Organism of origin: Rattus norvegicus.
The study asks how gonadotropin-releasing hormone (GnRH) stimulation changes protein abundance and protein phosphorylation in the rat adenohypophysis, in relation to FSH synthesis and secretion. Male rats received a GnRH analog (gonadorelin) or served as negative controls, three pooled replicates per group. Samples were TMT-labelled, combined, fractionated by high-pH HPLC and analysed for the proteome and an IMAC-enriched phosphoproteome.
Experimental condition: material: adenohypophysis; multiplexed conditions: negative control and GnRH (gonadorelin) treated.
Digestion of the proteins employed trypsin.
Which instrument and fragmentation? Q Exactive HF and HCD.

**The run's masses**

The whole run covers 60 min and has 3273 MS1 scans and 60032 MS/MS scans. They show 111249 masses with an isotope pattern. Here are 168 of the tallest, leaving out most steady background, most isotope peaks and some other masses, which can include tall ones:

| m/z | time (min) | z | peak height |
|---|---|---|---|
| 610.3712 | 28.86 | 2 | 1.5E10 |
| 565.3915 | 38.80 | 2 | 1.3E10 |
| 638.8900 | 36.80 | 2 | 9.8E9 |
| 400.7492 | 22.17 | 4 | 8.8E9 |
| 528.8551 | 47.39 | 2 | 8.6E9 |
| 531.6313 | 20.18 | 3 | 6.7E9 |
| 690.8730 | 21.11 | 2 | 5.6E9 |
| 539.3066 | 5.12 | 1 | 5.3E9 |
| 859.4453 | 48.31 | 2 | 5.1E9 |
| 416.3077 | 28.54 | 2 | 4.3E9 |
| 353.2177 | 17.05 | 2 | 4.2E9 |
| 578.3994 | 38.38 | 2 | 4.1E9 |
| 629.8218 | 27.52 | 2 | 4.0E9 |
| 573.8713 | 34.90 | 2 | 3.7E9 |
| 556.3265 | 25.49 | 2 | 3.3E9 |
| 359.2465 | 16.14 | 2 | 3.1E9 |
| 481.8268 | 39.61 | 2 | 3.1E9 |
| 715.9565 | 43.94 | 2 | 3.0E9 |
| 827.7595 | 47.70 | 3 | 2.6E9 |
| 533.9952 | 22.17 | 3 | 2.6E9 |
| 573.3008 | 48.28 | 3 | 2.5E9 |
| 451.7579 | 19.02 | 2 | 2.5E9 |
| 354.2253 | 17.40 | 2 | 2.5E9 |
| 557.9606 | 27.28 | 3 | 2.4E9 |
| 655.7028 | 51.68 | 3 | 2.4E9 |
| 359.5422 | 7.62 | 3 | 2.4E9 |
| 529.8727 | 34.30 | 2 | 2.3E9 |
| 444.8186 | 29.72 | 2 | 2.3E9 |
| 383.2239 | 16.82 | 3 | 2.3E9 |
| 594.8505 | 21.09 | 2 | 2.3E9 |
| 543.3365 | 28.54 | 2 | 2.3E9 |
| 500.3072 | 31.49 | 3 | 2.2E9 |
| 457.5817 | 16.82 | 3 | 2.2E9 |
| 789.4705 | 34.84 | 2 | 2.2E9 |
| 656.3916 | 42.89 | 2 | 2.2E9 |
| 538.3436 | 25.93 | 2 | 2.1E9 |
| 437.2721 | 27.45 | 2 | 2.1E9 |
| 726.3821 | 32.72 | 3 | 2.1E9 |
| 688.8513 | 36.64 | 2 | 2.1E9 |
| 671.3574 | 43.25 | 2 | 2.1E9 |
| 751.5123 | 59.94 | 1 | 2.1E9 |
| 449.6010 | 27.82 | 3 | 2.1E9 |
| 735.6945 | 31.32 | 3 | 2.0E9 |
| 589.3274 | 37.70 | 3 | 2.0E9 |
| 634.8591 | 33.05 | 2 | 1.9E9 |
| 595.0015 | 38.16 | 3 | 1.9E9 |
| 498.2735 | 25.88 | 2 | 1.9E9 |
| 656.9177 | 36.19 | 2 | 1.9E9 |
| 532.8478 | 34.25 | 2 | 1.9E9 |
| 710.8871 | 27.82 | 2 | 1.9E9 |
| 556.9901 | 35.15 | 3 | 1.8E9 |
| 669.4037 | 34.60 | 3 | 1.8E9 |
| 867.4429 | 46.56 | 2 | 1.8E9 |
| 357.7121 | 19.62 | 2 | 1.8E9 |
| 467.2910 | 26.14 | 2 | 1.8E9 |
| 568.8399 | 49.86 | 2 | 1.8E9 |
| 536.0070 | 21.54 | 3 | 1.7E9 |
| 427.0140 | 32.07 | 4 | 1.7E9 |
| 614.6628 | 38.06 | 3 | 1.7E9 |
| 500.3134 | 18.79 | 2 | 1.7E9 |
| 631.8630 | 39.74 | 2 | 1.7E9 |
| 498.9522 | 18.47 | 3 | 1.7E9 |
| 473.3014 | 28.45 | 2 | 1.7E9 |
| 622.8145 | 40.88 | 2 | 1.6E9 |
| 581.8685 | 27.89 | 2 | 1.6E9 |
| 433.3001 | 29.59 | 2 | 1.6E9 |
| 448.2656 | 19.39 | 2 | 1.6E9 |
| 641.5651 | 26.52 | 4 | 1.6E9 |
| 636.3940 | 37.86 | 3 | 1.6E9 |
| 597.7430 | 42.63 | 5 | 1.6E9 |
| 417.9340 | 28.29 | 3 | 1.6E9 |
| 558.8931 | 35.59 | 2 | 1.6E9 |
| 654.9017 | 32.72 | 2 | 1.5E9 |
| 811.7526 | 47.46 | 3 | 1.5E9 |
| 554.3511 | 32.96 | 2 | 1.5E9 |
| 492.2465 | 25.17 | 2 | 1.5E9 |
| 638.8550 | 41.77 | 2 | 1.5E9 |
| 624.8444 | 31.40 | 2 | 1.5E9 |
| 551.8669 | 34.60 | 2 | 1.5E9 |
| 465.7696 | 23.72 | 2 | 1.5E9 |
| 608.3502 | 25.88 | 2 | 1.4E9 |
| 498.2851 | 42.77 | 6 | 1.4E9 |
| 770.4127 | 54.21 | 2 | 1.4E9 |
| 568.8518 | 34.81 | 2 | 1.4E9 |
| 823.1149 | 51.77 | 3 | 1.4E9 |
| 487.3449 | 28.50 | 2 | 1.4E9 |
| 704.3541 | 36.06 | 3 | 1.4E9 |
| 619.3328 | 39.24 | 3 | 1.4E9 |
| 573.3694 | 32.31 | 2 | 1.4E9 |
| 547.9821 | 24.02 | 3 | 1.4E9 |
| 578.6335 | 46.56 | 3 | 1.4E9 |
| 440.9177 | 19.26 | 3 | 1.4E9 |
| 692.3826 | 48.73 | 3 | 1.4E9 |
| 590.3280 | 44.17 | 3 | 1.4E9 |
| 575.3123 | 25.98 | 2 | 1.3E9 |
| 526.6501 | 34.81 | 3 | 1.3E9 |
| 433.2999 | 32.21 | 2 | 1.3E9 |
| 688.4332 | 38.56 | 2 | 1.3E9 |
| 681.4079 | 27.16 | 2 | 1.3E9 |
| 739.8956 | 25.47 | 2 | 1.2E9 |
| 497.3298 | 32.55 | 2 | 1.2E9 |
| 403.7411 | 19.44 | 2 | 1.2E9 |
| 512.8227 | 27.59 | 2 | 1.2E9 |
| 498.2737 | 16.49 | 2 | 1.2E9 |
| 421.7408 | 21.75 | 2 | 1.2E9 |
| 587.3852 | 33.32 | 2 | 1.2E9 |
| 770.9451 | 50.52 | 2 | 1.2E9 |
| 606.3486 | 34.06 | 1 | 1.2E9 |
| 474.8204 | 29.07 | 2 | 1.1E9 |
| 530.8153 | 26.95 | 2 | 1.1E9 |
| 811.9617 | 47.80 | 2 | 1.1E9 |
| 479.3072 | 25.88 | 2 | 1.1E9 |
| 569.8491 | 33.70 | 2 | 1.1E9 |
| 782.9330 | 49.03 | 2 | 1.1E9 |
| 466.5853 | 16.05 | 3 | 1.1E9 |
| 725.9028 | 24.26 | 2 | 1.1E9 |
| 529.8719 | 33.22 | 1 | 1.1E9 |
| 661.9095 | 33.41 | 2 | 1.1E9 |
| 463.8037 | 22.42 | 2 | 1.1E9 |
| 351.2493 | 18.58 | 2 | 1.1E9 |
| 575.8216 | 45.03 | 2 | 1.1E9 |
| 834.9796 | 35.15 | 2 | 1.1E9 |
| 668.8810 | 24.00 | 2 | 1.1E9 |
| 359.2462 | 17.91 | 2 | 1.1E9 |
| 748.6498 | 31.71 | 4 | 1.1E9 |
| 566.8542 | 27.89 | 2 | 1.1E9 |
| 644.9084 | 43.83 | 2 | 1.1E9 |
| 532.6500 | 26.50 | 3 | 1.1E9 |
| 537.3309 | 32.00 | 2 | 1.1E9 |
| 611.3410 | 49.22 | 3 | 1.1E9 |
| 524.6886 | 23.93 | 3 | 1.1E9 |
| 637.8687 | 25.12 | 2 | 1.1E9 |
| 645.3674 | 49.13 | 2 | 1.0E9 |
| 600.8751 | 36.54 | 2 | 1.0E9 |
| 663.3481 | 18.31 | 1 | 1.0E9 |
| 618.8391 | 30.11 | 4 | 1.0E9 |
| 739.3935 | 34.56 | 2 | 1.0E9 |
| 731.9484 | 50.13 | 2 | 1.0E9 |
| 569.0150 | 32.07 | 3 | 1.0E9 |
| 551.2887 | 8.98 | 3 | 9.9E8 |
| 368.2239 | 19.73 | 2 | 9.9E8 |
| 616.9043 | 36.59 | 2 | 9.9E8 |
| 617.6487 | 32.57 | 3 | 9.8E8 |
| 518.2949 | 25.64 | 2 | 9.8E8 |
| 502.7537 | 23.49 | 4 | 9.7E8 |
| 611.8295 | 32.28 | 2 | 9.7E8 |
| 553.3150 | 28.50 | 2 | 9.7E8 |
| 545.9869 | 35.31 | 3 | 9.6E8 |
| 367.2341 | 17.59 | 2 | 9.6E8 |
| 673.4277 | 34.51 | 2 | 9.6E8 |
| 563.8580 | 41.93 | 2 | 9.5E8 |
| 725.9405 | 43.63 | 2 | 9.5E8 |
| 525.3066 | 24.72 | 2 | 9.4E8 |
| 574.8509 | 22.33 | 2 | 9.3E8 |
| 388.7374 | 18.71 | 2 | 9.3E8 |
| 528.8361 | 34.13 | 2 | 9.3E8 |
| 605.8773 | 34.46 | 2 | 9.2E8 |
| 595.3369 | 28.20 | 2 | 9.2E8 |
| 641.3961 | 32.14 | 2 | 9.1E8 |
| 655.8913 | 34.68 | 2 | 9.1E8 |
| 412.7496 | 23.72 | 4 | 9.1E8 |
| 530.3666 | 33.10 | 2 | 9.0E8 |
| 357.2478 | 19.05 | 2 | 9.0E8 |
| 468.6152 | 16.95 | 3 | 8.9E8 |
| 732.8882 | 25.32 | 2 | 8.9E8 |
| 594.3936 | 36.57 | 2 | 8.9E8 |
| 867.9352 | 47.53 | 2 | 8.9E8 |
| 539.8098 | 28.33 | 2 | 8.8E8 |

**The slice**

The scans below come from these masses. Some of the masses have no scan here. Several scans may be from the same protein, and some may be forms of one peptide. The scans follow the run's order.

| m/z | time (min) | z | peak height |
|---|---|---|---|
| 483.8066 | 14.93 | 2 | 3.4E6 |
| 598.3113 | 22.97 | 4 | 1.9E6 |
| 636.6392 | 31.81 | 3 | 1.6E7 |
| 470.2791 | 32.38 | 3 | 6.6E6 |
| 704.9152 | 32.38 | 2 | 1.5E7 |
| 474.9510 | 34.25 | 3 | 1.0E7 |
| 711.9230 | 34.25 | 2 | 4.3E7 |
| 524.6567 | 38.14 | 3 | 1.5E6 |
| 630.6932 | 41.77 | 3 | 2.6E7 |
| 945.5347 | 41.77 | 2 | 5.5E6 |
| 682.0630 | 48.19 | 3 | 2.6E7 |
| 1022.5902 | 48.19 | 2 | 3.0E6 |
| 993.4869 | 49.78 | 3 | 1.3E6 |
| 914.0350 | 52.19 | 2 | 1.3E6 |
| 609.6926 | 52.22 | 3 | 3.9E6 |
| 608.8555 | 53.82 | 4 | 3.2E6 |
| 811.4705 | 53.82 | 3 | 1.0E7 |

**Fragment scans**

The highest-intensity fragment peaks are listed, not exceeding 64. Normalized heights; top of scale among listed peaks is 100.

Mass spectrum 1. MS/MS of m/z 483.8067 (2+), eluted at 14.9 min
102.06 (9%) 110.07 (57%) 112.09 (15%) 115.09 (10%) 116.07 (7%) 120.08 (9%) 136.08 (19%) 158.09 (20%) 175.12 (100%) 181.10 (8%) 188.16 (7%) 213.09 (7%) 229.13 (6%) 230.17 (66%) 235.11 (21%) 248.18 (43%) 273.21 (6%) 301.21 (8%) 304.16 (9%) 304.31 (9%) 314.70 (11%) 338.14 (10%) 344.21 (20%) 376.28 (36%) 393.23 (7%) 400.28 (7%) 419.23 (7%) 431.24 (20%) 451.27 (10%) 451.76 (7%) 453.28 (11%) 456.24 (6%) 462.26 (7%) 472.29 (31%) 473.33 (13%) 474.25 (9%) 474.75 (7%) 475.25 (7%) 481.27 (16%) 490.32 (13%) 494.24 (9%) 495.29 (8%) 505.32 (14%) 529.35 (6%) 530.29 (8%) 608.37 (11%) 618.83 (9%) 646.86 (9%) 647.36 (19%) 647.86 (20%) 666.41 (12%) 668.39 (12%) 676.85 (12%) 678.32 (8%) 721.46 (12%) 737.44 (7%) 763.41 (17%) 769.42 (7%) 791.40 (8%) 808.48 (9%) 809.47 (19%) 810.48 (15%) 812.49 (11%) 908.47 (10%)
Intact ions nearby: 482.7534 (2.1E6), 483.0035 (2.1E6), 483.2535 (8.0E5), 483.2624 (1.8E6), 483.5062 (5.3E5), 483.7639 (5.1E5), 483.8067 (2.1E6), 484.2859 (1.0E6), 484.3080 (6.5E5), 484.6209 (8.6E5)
Assigned peaks: y1 +R 175.12, y5 529.35, y6 +H 666.41, b1 +(+229.16)-A 301.21, b3 +HG 495.29, b4 +I 608.37, b5 +L 721.46, y1-NH3 158.09, y2-NH3 229.13, a1 273.21, H immonium 110.07, R-NH3 immonium 112.09, tag ion 230.17
Candidate: (+229.16)-AHGILAR - firm

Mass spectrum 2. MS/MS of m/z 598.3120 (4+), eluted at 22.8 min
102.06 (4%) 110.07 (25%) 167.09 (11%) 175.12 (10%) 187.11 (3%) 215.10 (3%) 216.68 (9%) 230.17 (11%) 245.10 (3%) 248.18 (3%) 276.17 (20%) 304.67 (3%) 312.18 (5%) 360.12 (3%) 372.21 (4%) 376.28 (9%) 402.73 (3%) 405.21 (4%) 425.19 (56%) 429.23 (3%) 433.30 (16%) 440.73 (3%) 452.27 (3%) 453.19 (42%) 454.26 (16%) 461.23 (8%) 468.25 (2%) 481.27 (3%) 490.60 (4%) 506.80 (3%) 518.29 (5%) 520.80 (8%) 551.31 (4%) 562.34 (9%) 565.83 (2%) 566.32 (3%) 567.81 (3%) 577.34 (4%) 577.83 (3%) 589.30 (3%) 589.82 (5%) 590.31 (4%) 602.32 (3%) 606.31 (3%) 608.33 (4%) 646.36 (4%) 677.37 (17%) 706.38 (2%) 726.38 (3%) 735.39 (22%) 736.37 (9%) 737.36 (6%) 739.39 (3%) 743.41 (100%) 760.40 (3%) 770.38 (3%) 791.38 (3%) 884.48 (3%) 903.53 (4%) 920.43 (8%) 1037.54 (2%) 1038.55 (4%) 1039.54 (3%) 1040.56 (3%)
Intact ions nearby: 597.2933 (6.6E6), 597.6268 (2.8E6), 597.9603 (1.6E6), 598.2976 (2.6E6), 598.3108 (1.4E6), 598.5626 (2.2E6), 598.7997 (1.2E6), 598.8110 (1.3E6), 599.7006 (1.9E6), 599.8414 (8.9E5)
Assigned peaks: y1 +K(+229.16) 376.28, y2 +G 433.30, y3 +E 562.34, y4 +D 677.37, y6(2+) +PM(+15.99) 461.23, b2 +(+229.16)-SH 454.26, b3 +P 551.31, b4 +G 608.33, b4(2+) 304.67, b6(2+) +PV 402.73, b7 +V 903.53, b7(2+) 452.27, b8(2+) +H 520.80, b9(2+) +I 577.34, b12(2+) +SDN 735.39, b12(3+) 490.60, y5-CH4SO 760.40, y6-CH4SO(2+) 429.23, b12-H2O(2+) 726.38, int. PM(+15.99)D 360.12, E immonium 102.06, H immonium 110.07, tag ion 230.17
Candidate: (+229.16)-SHPGPVVHISDNPM(+15.99)DEGK(+229.16) - firm

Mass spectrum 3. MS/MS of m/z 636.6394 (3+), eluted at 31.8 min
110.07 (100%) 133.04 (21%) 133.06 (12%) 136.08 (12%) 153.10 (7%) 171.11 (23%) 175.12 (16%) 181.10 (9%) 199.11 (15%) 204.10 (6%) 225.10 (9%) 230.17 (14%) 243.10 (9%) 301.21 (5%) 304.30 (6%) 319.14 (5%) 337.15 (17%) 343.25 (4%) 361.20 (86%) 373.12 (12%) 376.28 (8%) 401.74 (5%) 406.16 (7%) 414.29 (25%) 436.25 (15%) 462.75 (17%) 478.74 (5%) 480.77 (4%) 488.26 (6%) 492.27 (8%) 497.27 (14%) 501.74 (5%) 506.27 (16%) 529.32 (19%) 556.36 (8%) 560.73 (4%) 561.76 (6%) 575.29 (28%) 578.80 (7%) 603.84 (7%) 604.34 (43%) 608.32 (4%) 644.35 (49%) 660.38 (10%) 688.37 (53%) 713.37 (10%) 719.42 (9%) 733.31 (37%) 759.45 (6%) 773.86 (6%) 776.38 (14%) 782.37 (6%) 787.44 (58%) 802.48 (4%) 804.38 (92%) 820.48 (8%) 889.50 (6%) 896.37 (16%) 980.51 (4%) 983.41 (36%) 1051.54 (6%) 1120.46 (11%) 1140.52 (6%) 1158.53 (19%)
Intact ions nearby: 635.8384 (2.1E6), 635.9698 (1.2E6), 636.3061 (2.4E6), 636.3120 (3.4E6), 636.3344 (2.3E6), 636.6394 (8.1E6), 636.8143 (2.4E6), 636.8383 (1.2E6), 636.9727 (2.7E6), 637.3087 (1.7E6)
Assigned peaks: y1 +R 175.12, y2 +W 361.20, y5 +PC(+57.02)D 733.31, y6 +Y 896.37, y7 +S 983.41, y8 +H 1120.46, y8(2+) 560.73, b2 +(+229.16)-EE 488.26, b3 +S 575.29, b4 +I 688.37, b5 +V 787.44, b6(2+) +H 462.75, b7(2+) +S 506.27, b11(2+) 773.86, b7-H2O(2+) 497.27, b8-H2O(2+) 578.80, a4 660.38, a5 759.45, int. HS 225.10, int. PC(+57.02)D 373.12, H immonium 110.07, C(cam) immonium 133.04, Y immonium 136.08, tag ion 230.17
Candidate: (+229.16)-EESIVHSYPC(+57.02)DWR as its M+1 isotope - firm

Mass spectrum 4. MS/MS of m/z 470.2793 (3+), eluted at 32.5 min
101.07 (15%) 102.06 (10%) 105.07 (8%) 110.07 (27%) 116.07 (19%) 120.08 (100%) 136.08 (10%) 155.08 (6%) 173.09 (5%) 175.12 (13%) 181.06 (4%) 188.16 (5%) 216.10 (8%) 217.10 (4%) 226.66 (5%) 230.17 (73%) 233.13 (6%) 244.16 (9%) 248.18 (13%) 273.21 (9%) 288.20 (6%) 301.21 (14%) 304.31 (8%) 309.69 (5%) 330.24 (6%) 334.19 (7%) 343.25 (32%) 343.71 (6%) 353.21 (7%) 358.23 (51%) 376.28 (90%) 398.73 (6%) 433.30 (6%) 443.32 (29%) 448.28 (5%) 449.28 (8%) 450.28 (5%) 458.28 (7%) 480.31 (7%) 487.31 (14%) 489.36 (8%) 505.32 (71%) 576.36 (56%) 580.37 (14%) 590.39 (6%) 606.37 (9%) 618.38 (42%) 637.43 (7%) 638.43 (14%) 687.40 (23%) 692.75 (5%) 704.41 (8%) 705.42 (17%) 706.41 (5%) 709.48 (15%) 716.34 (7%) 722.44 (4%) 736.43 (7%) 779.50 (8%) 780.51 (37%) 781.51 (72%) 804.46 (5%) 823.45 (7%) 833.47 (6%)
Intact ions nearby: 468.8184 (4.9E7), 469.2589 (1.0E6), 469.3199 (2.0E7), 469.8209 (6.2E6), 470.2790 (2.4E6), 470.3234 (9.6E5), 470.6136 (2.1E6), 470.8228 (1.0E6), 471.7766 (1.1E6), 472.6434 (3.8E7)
Assigned peaks: y1 +K(+229.16) 376.28, y2 +E 505.32, y3 +A 576.36, y4 +Q 704.41, b1 +(+229.16)-Q 358.23, b3 +LF 618.38, b4 +S 705.42, b5 +Q 833.47, y2-H2O 487.31, y2-H2O(2+) 244.16, y4-H2O(2+) 343.71, b4-H2O 687.40, a1 330.24, a2 443.32, a3 590.39, int. SQ 216.10, Q immonium 101.07, E immonium 102.06, F immonium 120.08, tag ion 230.17
Candidate: (+229.16)-QLFSQAEK(+229.16) - firm

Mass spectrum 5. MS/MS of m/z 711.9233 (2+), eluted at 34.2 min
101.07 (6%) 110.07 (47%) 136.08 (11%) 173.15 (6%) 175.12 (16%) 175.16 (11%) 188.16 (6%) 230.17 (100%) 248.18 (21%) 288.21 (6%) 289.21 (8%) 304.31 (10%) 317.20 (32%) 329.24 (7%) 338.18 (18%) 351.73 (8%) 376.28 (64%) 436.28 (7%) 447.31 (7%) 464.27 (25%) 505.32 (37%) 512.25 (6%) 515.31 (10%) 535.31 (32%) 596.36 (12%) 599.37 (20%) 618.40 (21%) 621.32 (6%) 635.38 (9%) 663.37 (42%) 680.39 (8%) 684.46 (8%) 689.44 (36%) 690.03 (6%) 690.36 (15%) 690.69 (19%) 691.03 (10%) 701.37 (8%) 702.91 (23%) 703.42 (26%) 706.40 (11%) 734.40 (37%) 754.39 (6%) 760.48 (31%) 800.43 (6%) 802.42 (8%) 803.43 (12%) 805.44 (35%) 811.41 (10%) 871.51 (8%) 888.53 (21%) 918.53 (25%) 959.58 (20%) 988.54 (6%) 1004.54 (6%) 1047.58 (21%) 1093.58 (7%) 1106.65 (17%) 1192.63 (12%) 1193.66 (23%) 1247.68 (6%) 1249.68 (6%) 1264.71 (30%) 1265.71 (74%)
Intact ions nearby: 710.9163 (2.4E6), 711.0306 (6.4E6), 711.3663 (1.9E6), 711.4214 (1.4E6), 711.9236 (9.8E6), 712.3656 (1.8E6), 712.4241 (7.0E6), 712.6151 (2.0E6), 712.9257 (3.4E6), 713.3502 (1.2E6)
Assigned peaks: y1 +K(+229.16) 376.28, y2 +E 505.32, y3 +I 618.40, y4 +A 689.44, y5 +A 760.48, y6 +Q 888.53, y7 +A 959.58, y8 +F 1106.65, b1 +(+229.16)-S 317.20, b2 +F 464.27, b3 +A 535.31, b4 +Q 663.37, b5 +A 734.40, b6 +A 805.44, b7 +I 918.53, b8 +E 1047.58, y6-NH3 871.51, a1 289.21, a2 436.28, a4 635.38, a5 706.40, p-H2O(2+) 702.91, p-NH3(2+) 703.42, Q immonium 101.07, tag ion 230.17
Candidate: (+229.16)-SFAQAAIEK(+229.16) - firm

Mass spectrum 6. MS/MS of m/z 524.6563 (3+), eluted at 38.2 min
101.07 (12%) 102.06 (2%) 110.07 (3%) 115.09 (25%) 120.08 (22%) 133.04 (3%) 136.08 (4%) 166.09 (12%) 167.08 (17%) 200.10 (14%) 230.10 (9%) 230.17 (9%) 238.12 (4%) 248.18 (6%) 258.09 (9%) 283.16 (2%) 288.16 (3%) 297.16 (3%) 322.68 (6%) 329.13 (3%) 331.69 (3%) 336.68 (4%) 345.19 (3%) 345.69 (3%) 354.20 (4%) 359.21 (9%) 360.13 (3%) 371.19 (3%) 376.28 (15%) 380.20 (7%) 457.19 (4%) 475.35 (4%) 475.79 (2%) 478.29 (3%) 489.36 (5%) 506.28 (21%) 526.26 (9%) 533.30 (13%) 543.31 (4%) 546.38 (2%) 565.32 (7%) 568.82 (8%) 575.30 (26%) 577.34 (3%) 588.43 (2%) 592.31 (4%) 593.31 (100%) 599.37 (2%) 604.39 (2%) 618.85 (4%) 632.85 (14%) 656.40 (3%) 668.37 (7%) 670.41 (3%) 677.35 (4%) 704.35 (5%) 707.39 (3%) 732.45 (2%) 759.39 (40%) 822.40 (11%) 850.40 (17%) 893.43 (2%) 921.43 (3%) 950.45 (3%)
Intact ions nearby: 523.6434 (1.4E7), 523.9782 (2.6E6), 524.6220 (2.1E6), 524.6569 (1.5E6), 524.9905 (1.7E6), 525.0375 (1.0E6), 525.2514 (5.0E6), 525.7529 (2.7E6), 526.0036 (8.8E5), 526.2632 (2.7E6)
Assigned peaks: y1 +K(+229.16) 376.28, y2 +I 489.36, y3 +D 604.39, y4 +Q 732.45, b3 +(+229.16)-LQQ 599.37, Q immonium 101.07, tag ion 230.17
Candidate: (+229.16)-LQQQLQDIK(+229.16) - fair / (+229.16)-AQNLIAGEGLK(+229.16) - speculative
More than one peptide fits the precursor and some of the fragments.

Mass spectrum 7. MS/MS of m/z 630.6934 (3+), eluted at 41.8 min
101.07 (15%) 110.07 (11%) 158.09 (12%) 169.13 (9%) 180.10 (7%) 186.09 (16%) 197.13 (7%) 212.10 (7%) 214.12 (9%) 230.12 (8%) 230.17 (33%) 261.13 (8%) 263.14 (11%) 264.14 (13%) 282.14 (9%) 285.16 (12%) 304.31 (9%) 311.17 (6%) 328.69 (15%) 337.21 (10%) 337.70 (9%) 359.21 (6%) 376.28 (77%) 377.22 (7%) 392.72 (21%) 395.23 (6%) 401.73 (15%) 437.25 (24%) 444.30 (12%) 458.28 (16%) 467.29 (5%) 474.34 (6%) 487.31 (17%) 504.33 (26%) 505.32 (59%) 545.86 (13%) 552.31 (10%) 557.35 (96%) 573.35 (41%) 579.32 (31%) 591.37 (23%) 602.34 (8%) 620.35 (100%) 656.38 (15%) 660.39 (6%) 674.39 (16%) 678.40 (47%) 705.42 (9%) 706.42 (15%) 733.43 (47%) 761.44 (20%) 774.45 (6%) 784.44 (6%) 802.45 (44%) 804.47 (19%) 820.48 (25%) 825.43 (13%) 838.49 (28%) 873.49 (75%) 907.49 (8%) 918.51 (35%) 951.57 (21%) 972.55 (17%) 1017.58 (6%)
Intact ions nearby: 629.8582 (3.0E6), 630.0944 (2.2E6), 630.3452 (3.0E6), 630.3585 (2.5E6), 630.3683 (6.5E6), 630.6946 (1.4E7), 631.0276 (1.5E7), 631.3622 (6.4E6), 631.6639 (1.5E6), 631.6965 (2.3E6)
Assigned peaks: y1 +K(+229.16) 376.28, y2 +E 505.32, y3 +D 620.35, y4 +L 733.43, y5 +A 804.47, y6 +N 918.51, y7 +V 1017.58, b2 +(+229.16)-TI 444.30, b3 +E 573.35, b4 +T 674.39, b5 +Q 802.45, b6 +A 873.49, b7 +V 972.55, y2-H2O 487.31, y3-H2O 602.34, b4-H2O 656.38, b5-H2O 784.44, a5 774.45, int. NA-CO 158.09, int. NA 186.09, int. TQ-H2O 212.10, int. VN 214.12, int. TQ 230.12, int. AVN 285.16, Q immonium 101.07, tag ion 230.17
Candidate: (+229.16)-TIETQAVNALDEK(+229.16) - firm

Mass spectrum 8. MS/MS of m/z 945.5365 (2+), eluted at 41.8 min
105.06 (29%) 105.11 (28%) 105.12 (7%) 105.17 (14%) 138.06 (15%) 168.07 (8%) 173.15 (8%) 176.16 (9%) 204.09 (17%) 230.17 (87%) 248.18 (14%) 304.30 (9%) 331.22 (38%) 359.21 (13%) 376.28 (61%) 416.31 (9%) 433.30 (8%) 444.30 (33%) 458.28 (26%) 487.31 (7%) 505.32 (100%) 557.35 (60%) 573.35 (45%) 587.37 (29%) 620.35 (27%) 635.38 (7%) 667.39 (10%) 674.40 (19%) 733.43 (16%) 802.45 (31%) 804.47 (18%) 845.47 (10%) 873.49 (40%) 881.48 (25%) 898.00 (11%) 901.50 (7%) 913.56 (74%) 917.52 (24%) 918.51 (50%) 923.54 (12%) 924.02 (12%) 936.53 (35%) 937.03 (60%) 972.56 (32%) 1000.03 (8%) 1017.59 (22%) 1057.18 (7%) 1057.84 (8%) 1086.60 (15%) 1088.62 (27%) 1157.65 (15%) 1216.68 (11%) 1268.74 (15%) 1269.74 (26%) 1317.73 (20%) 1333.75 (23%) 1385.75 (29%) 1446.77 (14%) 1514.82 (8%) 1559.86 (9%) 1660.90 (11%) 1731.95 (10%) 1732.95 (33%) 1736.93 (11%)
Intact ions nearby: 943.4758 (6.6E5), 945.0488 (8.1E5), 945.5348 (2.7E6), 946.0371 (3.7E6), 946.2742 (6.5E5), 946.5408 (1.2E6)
The same neutral mass as scan 7, in a different charge state and at about the same time. Recurring here: that scan's b7, y1, y2, y3, y4, y5, y6 and y7.
Assigned peaks: y1 +K(+229.16) 376.28, y2 +E 505.32, y3 +D 620.35, y4 +L 733.43, y5 +A 804.47, y6 +N 918.51, y7 +V 1017.59, y8 +A 1088.62, y9 +Q 1216.68, y10 +T 1317.73, y11 +E 1446.77, y12 +I 1559.86, b1 +(+229.16)-T 331.22, b2 +I 444.30, b3 +E 573.35, b4 +T 674.40, b5 +Q 802.45, b6 +A 873.49, b7 +V 972.56, b8 +N 1086.60, b9 +A 1157.65, b11 +LD 1385.75, b12 +E 1514.82, y2-H2O 487.31, y6-NH3 901.50, a2 416.31, p-H2O(2+) 936.53, p-NH3(2+) 937.03, tag ion 230.17
Candidate: (+229.16)-TIETQAVNALDEK(+229.16) - firm

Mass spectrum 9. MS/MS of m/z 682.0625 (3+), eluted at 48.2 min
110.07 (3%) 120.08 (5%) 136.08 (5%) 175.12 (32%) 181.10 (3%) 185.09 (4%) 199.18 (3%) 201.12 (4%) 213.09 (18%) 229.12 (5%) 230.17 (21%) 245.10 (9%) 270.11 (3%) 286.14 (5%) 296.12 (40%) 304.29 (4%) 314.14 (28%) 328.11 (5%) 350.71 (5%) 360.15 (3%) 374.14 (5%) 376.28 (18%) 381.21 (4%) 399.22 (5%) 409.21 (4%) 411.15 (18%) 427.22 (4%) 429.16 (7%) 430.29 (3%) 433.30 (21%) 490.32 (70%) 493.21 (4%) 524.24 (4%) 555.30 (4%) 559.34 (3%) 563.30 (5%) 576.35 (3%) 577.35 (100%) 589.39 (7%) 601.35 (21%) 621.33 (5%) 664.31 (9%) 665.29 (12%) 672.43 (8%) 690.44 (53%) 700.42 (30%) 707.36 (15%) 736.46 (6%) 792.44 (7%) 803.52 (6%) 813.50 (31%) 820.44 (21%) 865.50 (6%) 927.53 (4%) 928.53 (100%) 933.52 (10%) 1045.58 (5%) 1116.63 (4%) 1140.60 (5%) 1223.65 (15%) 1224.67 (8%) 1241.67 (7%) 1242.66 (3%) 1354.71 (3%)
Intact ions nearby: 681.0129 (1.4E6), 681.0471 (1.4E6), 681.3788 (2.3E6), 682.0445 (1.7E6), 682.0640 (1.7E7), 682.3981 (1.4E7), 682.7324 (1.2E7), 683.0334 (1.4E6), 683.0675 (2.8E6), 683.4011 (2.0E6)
Assigned peaks: y1 +K(+229.16) 376.28, y2 +G 433.30, y3 +G 490.32, y4 +S 577.35, y5 +I 690.44, y6 +I 803.52, b2 +(+229.16)-SL 430.29, b4 +GN 601.35, b5 +V 700.42, b6 +I 813.50, b7 +D 928.53, y4-H2O 559.34, b10-H2O 1223.65, int. DP-CO 185.09, int. IS 201.12, int. DP 213.09, int. ID 229.12, int. PDT-H2O 296.12, int. PDT 314.14, int. DPD 328.11, int. PDTI 427.22, int. DPDT 429.16, tag ion 230.17
Candidate: (+229.16)-SLGNVIDPDTIISGGK(+229.16) - firm
Probably mixed in: (+229.16)-AFDSGIIPM(+15.99)EFVNK(+229.16)/3 at m/z 681.37, with b3 563.30, y3 589.39, b5 707.36, y4 736.46, b6 820.44, y5 865.50, b7 933.52

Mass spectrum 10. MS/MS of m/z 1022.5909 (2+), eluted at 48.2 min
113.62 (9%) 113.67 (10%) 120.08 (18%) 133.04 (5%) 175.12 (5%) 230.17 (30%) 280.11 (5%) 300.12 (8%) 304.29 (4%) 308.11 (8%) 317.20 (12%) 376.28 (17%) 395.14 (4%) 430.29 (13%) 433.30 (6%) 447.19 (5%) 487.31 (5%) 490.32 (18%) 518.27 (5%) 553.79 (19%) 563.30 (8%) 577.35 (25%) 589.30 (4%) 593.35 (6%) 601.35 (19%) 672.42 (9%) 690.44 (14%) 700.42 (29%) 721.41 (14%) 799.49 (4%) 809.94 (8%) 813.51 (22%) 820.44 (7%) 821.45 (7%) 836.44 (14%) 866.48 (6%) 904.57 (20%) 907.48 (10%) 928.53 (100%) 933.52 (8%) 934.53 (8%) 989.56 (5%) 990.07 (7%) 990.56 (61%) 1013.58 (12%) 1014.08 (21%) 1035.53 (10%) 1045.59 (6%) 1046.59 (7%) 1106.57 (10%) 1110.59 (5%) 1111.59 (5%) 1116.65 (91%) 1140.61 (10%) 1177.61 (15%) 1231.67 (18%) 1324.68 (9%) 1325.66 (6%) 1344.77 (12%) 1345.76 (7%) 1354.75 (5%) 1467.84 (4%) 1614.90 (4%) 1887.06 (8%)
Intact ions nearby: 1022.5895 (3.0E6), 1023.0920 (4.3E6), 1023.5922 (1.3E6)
The same neutral mass as scan 9, at another charge and at about the same time. Shared peaks include that scan's b5, b6, b7, y1, y2, y3, y4 and y5.
Assigned peaks: y1 +K(+229.16) 376.28, y2 +G 433.30, y3 +G 490.32, y4 +S 577.35, y5 +I 690.44, y7 +TI 904.57, y9 +PD 1116.65, y10 +D 1231.67, y11 +I 1344.77, y14 +GNV 1614.90, b1 +(+229.16)-S 317.20, b2 +L 430.29, b3 +G 487.31, b4 +N 601.35, b5 +V 700.42, b6 +I 813.51, b7 +D 928.53, b9 +PD 1140.61, b11 +TI 1354.75, b12 +I 1467.84, y5-H2O 672.42, p-H2O(2+) 1013.58, p-NH3(2+) 1014.08, tag ion 230.17
Candidate: (+229.16)-SLGNVIDPDTIISGGK(+229.16) - firm

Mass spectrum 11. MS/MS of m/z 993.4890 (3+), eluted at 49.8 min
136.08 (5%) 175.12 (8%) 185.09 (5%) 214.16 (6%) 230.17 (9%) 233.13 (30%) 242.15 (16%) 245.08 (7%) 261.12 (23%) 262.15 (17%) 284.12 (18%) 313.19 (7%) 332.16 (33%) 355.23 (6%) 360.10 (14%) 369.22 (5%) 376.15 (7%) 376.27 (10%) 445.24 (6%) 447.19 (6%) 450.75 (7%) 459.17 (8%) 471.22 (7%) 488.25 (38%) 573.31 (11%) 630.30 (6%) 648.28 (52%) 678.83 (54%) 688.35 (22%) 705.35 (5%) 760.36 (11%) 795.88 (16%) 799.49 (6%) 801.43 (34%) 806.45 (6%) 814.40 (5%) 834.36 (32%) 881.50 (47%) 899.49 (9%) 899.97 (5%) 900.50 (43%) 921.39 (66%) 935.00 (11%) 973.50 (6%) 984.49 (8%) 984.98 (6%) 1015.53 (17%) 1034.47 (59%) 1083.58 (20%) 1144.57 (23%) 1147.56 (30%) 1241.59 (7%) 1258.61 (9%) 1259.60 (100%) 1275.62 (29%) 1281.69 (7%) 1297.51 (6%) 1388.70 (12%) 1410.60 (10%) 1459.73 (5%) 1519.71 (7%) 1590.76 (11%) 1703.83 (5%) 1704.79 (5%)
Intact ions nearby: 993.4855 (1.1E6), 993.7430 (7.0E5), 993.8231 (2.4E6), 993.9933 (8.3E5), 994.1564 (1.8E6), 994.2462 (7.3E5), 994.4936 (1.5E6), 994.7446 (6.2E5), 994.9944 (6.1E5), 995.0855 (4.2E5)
Assigned peaks: y1 +R 175.12, y2 +S 262.15, y4 +PE 488.25, y5 +C(+57.02) 648.28, y6 +W 834.36, y7 +S 921.39, y8 +I 1034.47, y9 +I 1147.56, y10 +Q 1275.62, y11 +I 1388.70, y12 +A 1459.73, b4 688.35, b5 +I 801.43, b6 +V 900.50, b7 +D 1015.53, b8 +E 1144.57, b9 +D 1259.60, b11 +PY 1519.71, b12 +A 1590.76, b13 +I 1703.83, y4-NH3 471.22, b9-H2O 1241.59, int. IQ-CO 214.16, int. PY-CO 233.13, int. IQ 242.15, int. DE 245.08, int. PY 261.12, int. AIQ 313.19, int. PYA 332.16, int. IQI 355.23, int. DED 360.10, int. DPY 376.15, int. PYAI 445.24, int. DPYA 447.19, int. VDED 459.17, int. PYAIQ 573.31, Y immonium 136.08, tag ion 230.17
Candidate: (+229.16)-QNTDIVDEDPYAIQIISWC(+57.02)PESR - firm

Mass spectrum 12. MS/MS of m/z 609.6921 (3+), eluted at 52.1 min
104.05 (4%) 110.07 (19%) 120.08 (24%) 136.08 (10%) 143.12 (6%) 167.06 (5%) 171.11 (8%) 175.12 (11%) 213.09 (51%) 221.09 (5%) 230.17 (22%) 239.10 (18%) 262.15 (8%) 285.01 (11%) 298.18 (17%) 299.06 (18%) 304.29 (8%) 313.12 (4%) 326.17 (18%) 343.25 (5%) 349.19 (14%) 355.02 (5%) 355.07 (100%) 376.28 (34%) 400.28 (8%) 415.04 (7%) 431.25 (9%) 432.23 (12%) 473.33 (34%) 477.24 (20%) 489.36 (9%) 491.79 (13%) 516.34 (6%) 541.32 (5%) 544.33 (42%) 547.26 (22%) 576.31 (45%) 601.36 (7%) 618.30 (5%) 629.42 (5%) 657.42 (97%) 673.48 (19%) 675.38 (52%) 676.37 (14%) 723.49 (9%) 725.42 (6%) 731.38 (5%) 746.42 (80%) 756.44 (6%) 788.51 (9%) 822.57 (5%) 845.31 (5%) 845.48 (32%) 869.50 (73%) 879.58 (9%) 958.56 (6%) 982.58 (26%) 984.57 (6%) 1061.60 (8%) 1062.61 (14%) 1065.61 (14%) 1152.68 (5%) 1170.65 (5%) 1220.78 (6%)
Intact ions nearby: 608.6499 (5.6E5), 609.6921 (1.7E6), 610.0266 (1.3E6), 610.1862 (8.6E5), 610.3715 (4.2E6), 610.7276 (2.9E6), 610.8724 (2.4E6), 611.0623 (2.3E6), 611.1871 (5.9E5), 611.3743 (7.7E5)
Assigned peaks: y1 +R 175.12, y2 +S 262.15, y3 +S 349.19, y4 +Q 477.24, y5 +V 576.31, y6 +V 675.38, y7 +A 746.42, y8 +V 845.48, y9 +I 958.56, y11 +PD 1170.65, b2 +(+229.16)-NS 431.25, b3 +L 544.33, b4 +L 657.42, b6 +PD 869.50, b7 +I 982.58, b9 +VA 1152.68, a3 516.34, a4 629.42, int. VA-CO 143.12, int. VA 171.11, int. PD 213.09, int. LPD 326.17, tag ion 230.17
Candidate: (+229.16)-NSLLPDIVAVVQSSR - firm

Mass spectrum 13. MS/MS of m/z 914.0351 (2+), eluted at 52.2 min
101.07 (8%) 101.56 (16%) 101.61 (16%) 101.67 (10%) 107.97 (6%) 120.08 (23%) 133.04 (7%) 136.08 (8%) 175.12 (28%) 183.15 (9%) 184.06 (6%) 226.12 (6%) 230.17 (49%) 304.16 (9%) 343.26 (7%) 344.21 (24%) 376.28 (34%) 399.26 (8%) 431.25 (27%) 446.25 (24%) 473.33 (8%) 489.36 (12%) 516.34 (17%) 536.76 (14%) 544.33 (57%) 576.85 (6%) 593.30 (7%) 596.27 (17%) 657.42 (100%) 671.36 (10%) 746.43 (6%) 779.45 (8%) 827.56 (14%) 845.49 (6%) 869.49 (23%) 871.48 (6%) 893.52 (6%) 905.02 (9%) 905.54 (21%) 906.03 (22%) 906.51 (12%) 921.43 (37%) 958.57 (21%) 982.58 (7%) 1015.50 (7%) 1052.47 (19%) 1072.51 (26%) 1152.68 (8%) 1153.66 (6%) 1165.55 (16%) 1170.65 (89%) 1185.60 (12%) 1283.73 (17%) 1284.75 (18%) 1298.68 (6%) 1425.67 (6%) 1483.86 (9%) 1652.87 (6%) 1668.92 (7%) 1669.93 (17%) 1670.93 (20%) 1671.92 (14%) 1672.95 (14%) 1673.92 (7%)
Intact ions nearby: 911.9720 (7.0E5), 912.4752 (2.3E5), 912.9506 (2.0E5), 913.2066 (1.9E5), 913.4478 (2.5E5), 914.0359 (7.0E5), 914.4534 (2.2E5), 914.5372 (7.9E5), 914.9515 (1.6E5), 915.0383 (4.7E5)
The same neutral mass as scan 12, at another charge and at about the same time. Shared peaks include that scan's b6, b7, b9, y1, y7, y8, y9 and y11.
Assigned peaks: y1 +R 175.12, y7 746.43, y8 +V 845.49, y9 +I 958.57, y11 +PD 1170.65, y12 +L 1283.73, y14 +SL 1483.86, b1 +(+229.16)-N 344.21, b2 +S 431.25, b3 +L 544.33, b4 +L 657.42, b6 +PD 869.49, b7 +I 982.58, b9 +VA 1152.68, a3 516.34, p-H2O(2+) 905.02, Q immonium 101.07, tag ion 230.17
Candidate: (+229.16)-NSLLPDIVAVVQSSR - firm

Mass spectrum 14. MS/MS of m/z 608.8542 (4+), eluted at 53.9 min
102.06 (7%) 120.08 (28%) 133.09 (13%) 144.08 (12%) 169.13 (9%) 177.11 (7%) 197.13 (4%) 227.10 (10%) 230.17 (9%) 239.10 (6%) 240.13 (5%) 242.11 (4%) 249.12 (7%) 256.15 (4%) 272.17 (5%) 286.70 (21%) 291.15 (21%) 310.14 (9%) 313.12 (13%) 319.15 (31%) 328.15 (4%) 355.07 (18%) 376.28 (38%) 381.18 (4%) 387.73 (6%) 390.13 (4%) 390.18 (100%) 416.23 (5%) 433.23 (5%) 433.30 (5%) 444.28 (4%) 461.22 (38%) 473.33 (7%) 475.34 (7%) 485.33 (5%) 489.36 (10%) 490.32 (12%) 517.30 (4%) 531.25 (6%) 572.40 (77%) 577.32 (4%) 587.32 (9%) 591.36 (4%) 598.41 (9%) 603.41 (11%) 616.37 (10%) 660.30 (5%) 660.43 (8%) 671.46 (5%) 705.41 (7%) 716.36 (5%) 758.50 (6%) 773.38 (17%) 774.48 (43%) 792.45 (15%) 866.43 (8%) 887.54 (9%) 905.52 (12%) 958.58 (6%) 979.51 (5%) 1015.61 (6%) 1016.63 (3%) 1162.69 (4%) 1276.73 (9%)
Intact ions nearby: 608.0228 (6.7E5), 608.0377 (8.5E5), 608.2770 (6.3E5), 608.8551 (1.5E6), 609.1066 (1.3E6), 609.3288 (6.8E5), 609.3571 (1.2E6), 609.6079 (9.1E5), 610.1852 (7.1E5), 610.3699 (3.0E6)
Assigned peaks: y1 +K(+229.16) 376.28, y2 +V 475.34, y3 +P 572.40, y3(2+) 286.70, y4 +V 671.46, y5 +S 758.50, b2 +(+229.16)-FL 490.32, b3 +L 603.41, b4 +G 660.43, b5 +N 774.48, b7 +LA 958.58, b8 +G 1015.61, b9 +F 1162.69, b10 +N 1276.73, int. PET-H2O 310.14, int. PET 328.15, E immonium 102.06, F immonium 120.08, tag ion 230.17
Candidate: (+229.16)-FLLGNLAGFNPETASVPVK(+229.16) - firm

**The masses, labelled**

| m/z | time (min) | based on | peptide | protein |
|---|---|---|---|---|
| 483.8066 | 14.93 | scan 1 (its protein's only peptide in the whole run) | (+229.16)-AHGILAR | Atf1 (rests on one peptide) |
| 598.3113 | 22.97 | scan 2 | (+229.16)-SHPGPVVHISDNPM(+15.99)DEGK(+229.16) | Stxbp5 |
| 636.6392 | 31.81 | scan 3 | (+229.16)-EESIVHSYPC(+57.02)DWR as its M+1 isotope | Iars2 |
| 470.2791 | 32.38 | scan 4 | (+229.16)-QLFSQAEK(+229.16) | Lztfl1 |
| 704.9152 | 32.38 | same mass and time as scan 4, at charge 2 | (+229.16)-QLFSQAEK(+229.16) | Lztfl1 |
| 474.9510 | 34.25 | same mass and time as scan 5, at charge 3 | (+229.16)-SFAQAAIEK(+229.16) | Iars2 |
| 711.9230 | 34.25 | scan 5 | (+229.16)-SFAQAAIEK(+229.16) | Iars2 |
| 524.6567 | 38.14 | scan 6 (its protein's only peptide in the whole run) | (+229.16)-LQQQLQDIK(+229.16) (uncertain) | Mib1, if the peptide is right (rests on one peptide) |
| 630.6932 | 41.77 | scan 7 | (+229.16)-TIETQAVNALDEK(+229.16) | Lztfl1 |
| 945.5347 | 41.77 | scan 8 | (+229.16)-TIETQAVNALDEK(+229.16) | Lztfl1 |
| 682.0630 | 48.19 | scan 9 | (+229.16)-SLGNVIDPDTIISGGK(+229.16) | Iars2 |
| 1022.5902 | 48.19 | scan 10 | (+229.16)-SLGNVIDPDTIISGGK(+229.16) | Iars2 |
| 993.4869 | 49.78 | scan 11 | (+229.16)-QNTDIVDEDPYAIQIISWC(+57.02)PESR | Stxbp5 |
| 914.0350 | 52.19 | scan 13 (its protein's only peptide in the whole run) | (+229.16)-NSLLPDIVAVVQSSR | Ntpcr (rests on one peptide) |
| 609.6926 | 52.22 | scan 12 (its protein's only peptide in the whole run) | (+229.16)-NSLLPDIVAVVQSSR | Ntpcr (rests on one peptide) |
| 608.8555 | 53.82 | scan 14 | (+229.16)-FLLGNLAGFNPETASVPVK(+229.16) | Iars2 |
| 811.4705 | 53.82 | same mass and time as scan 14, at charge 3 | (+229.16)-FLLGNLAGFNPETASVPVK(+229.16) | Iars2 |

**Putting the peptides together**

- Scans 2 and 11: 2 peptides of Syntaxin-binding protein 5 (Stxbp5, Q9WU70). These scans cover residues 194-211 and 493-515 of its 1152 residues.
- Scans 3, 5, 9, 10 and 14: 4 peptides of Isoleucine--tRNA ligase, mitochondrial (Iars2, A0A0G2K261). These scans cover residues 186-194, 456-468, 668-683 and 732-750 of its 986 residues.
- Scans 4, 7 and 8: 2 peptides of Leucine zipper transcription factor-like protein 1 (Lztfl1, Q562C6). These scans cover residues 86-93 and 170-182 of its 299 residues.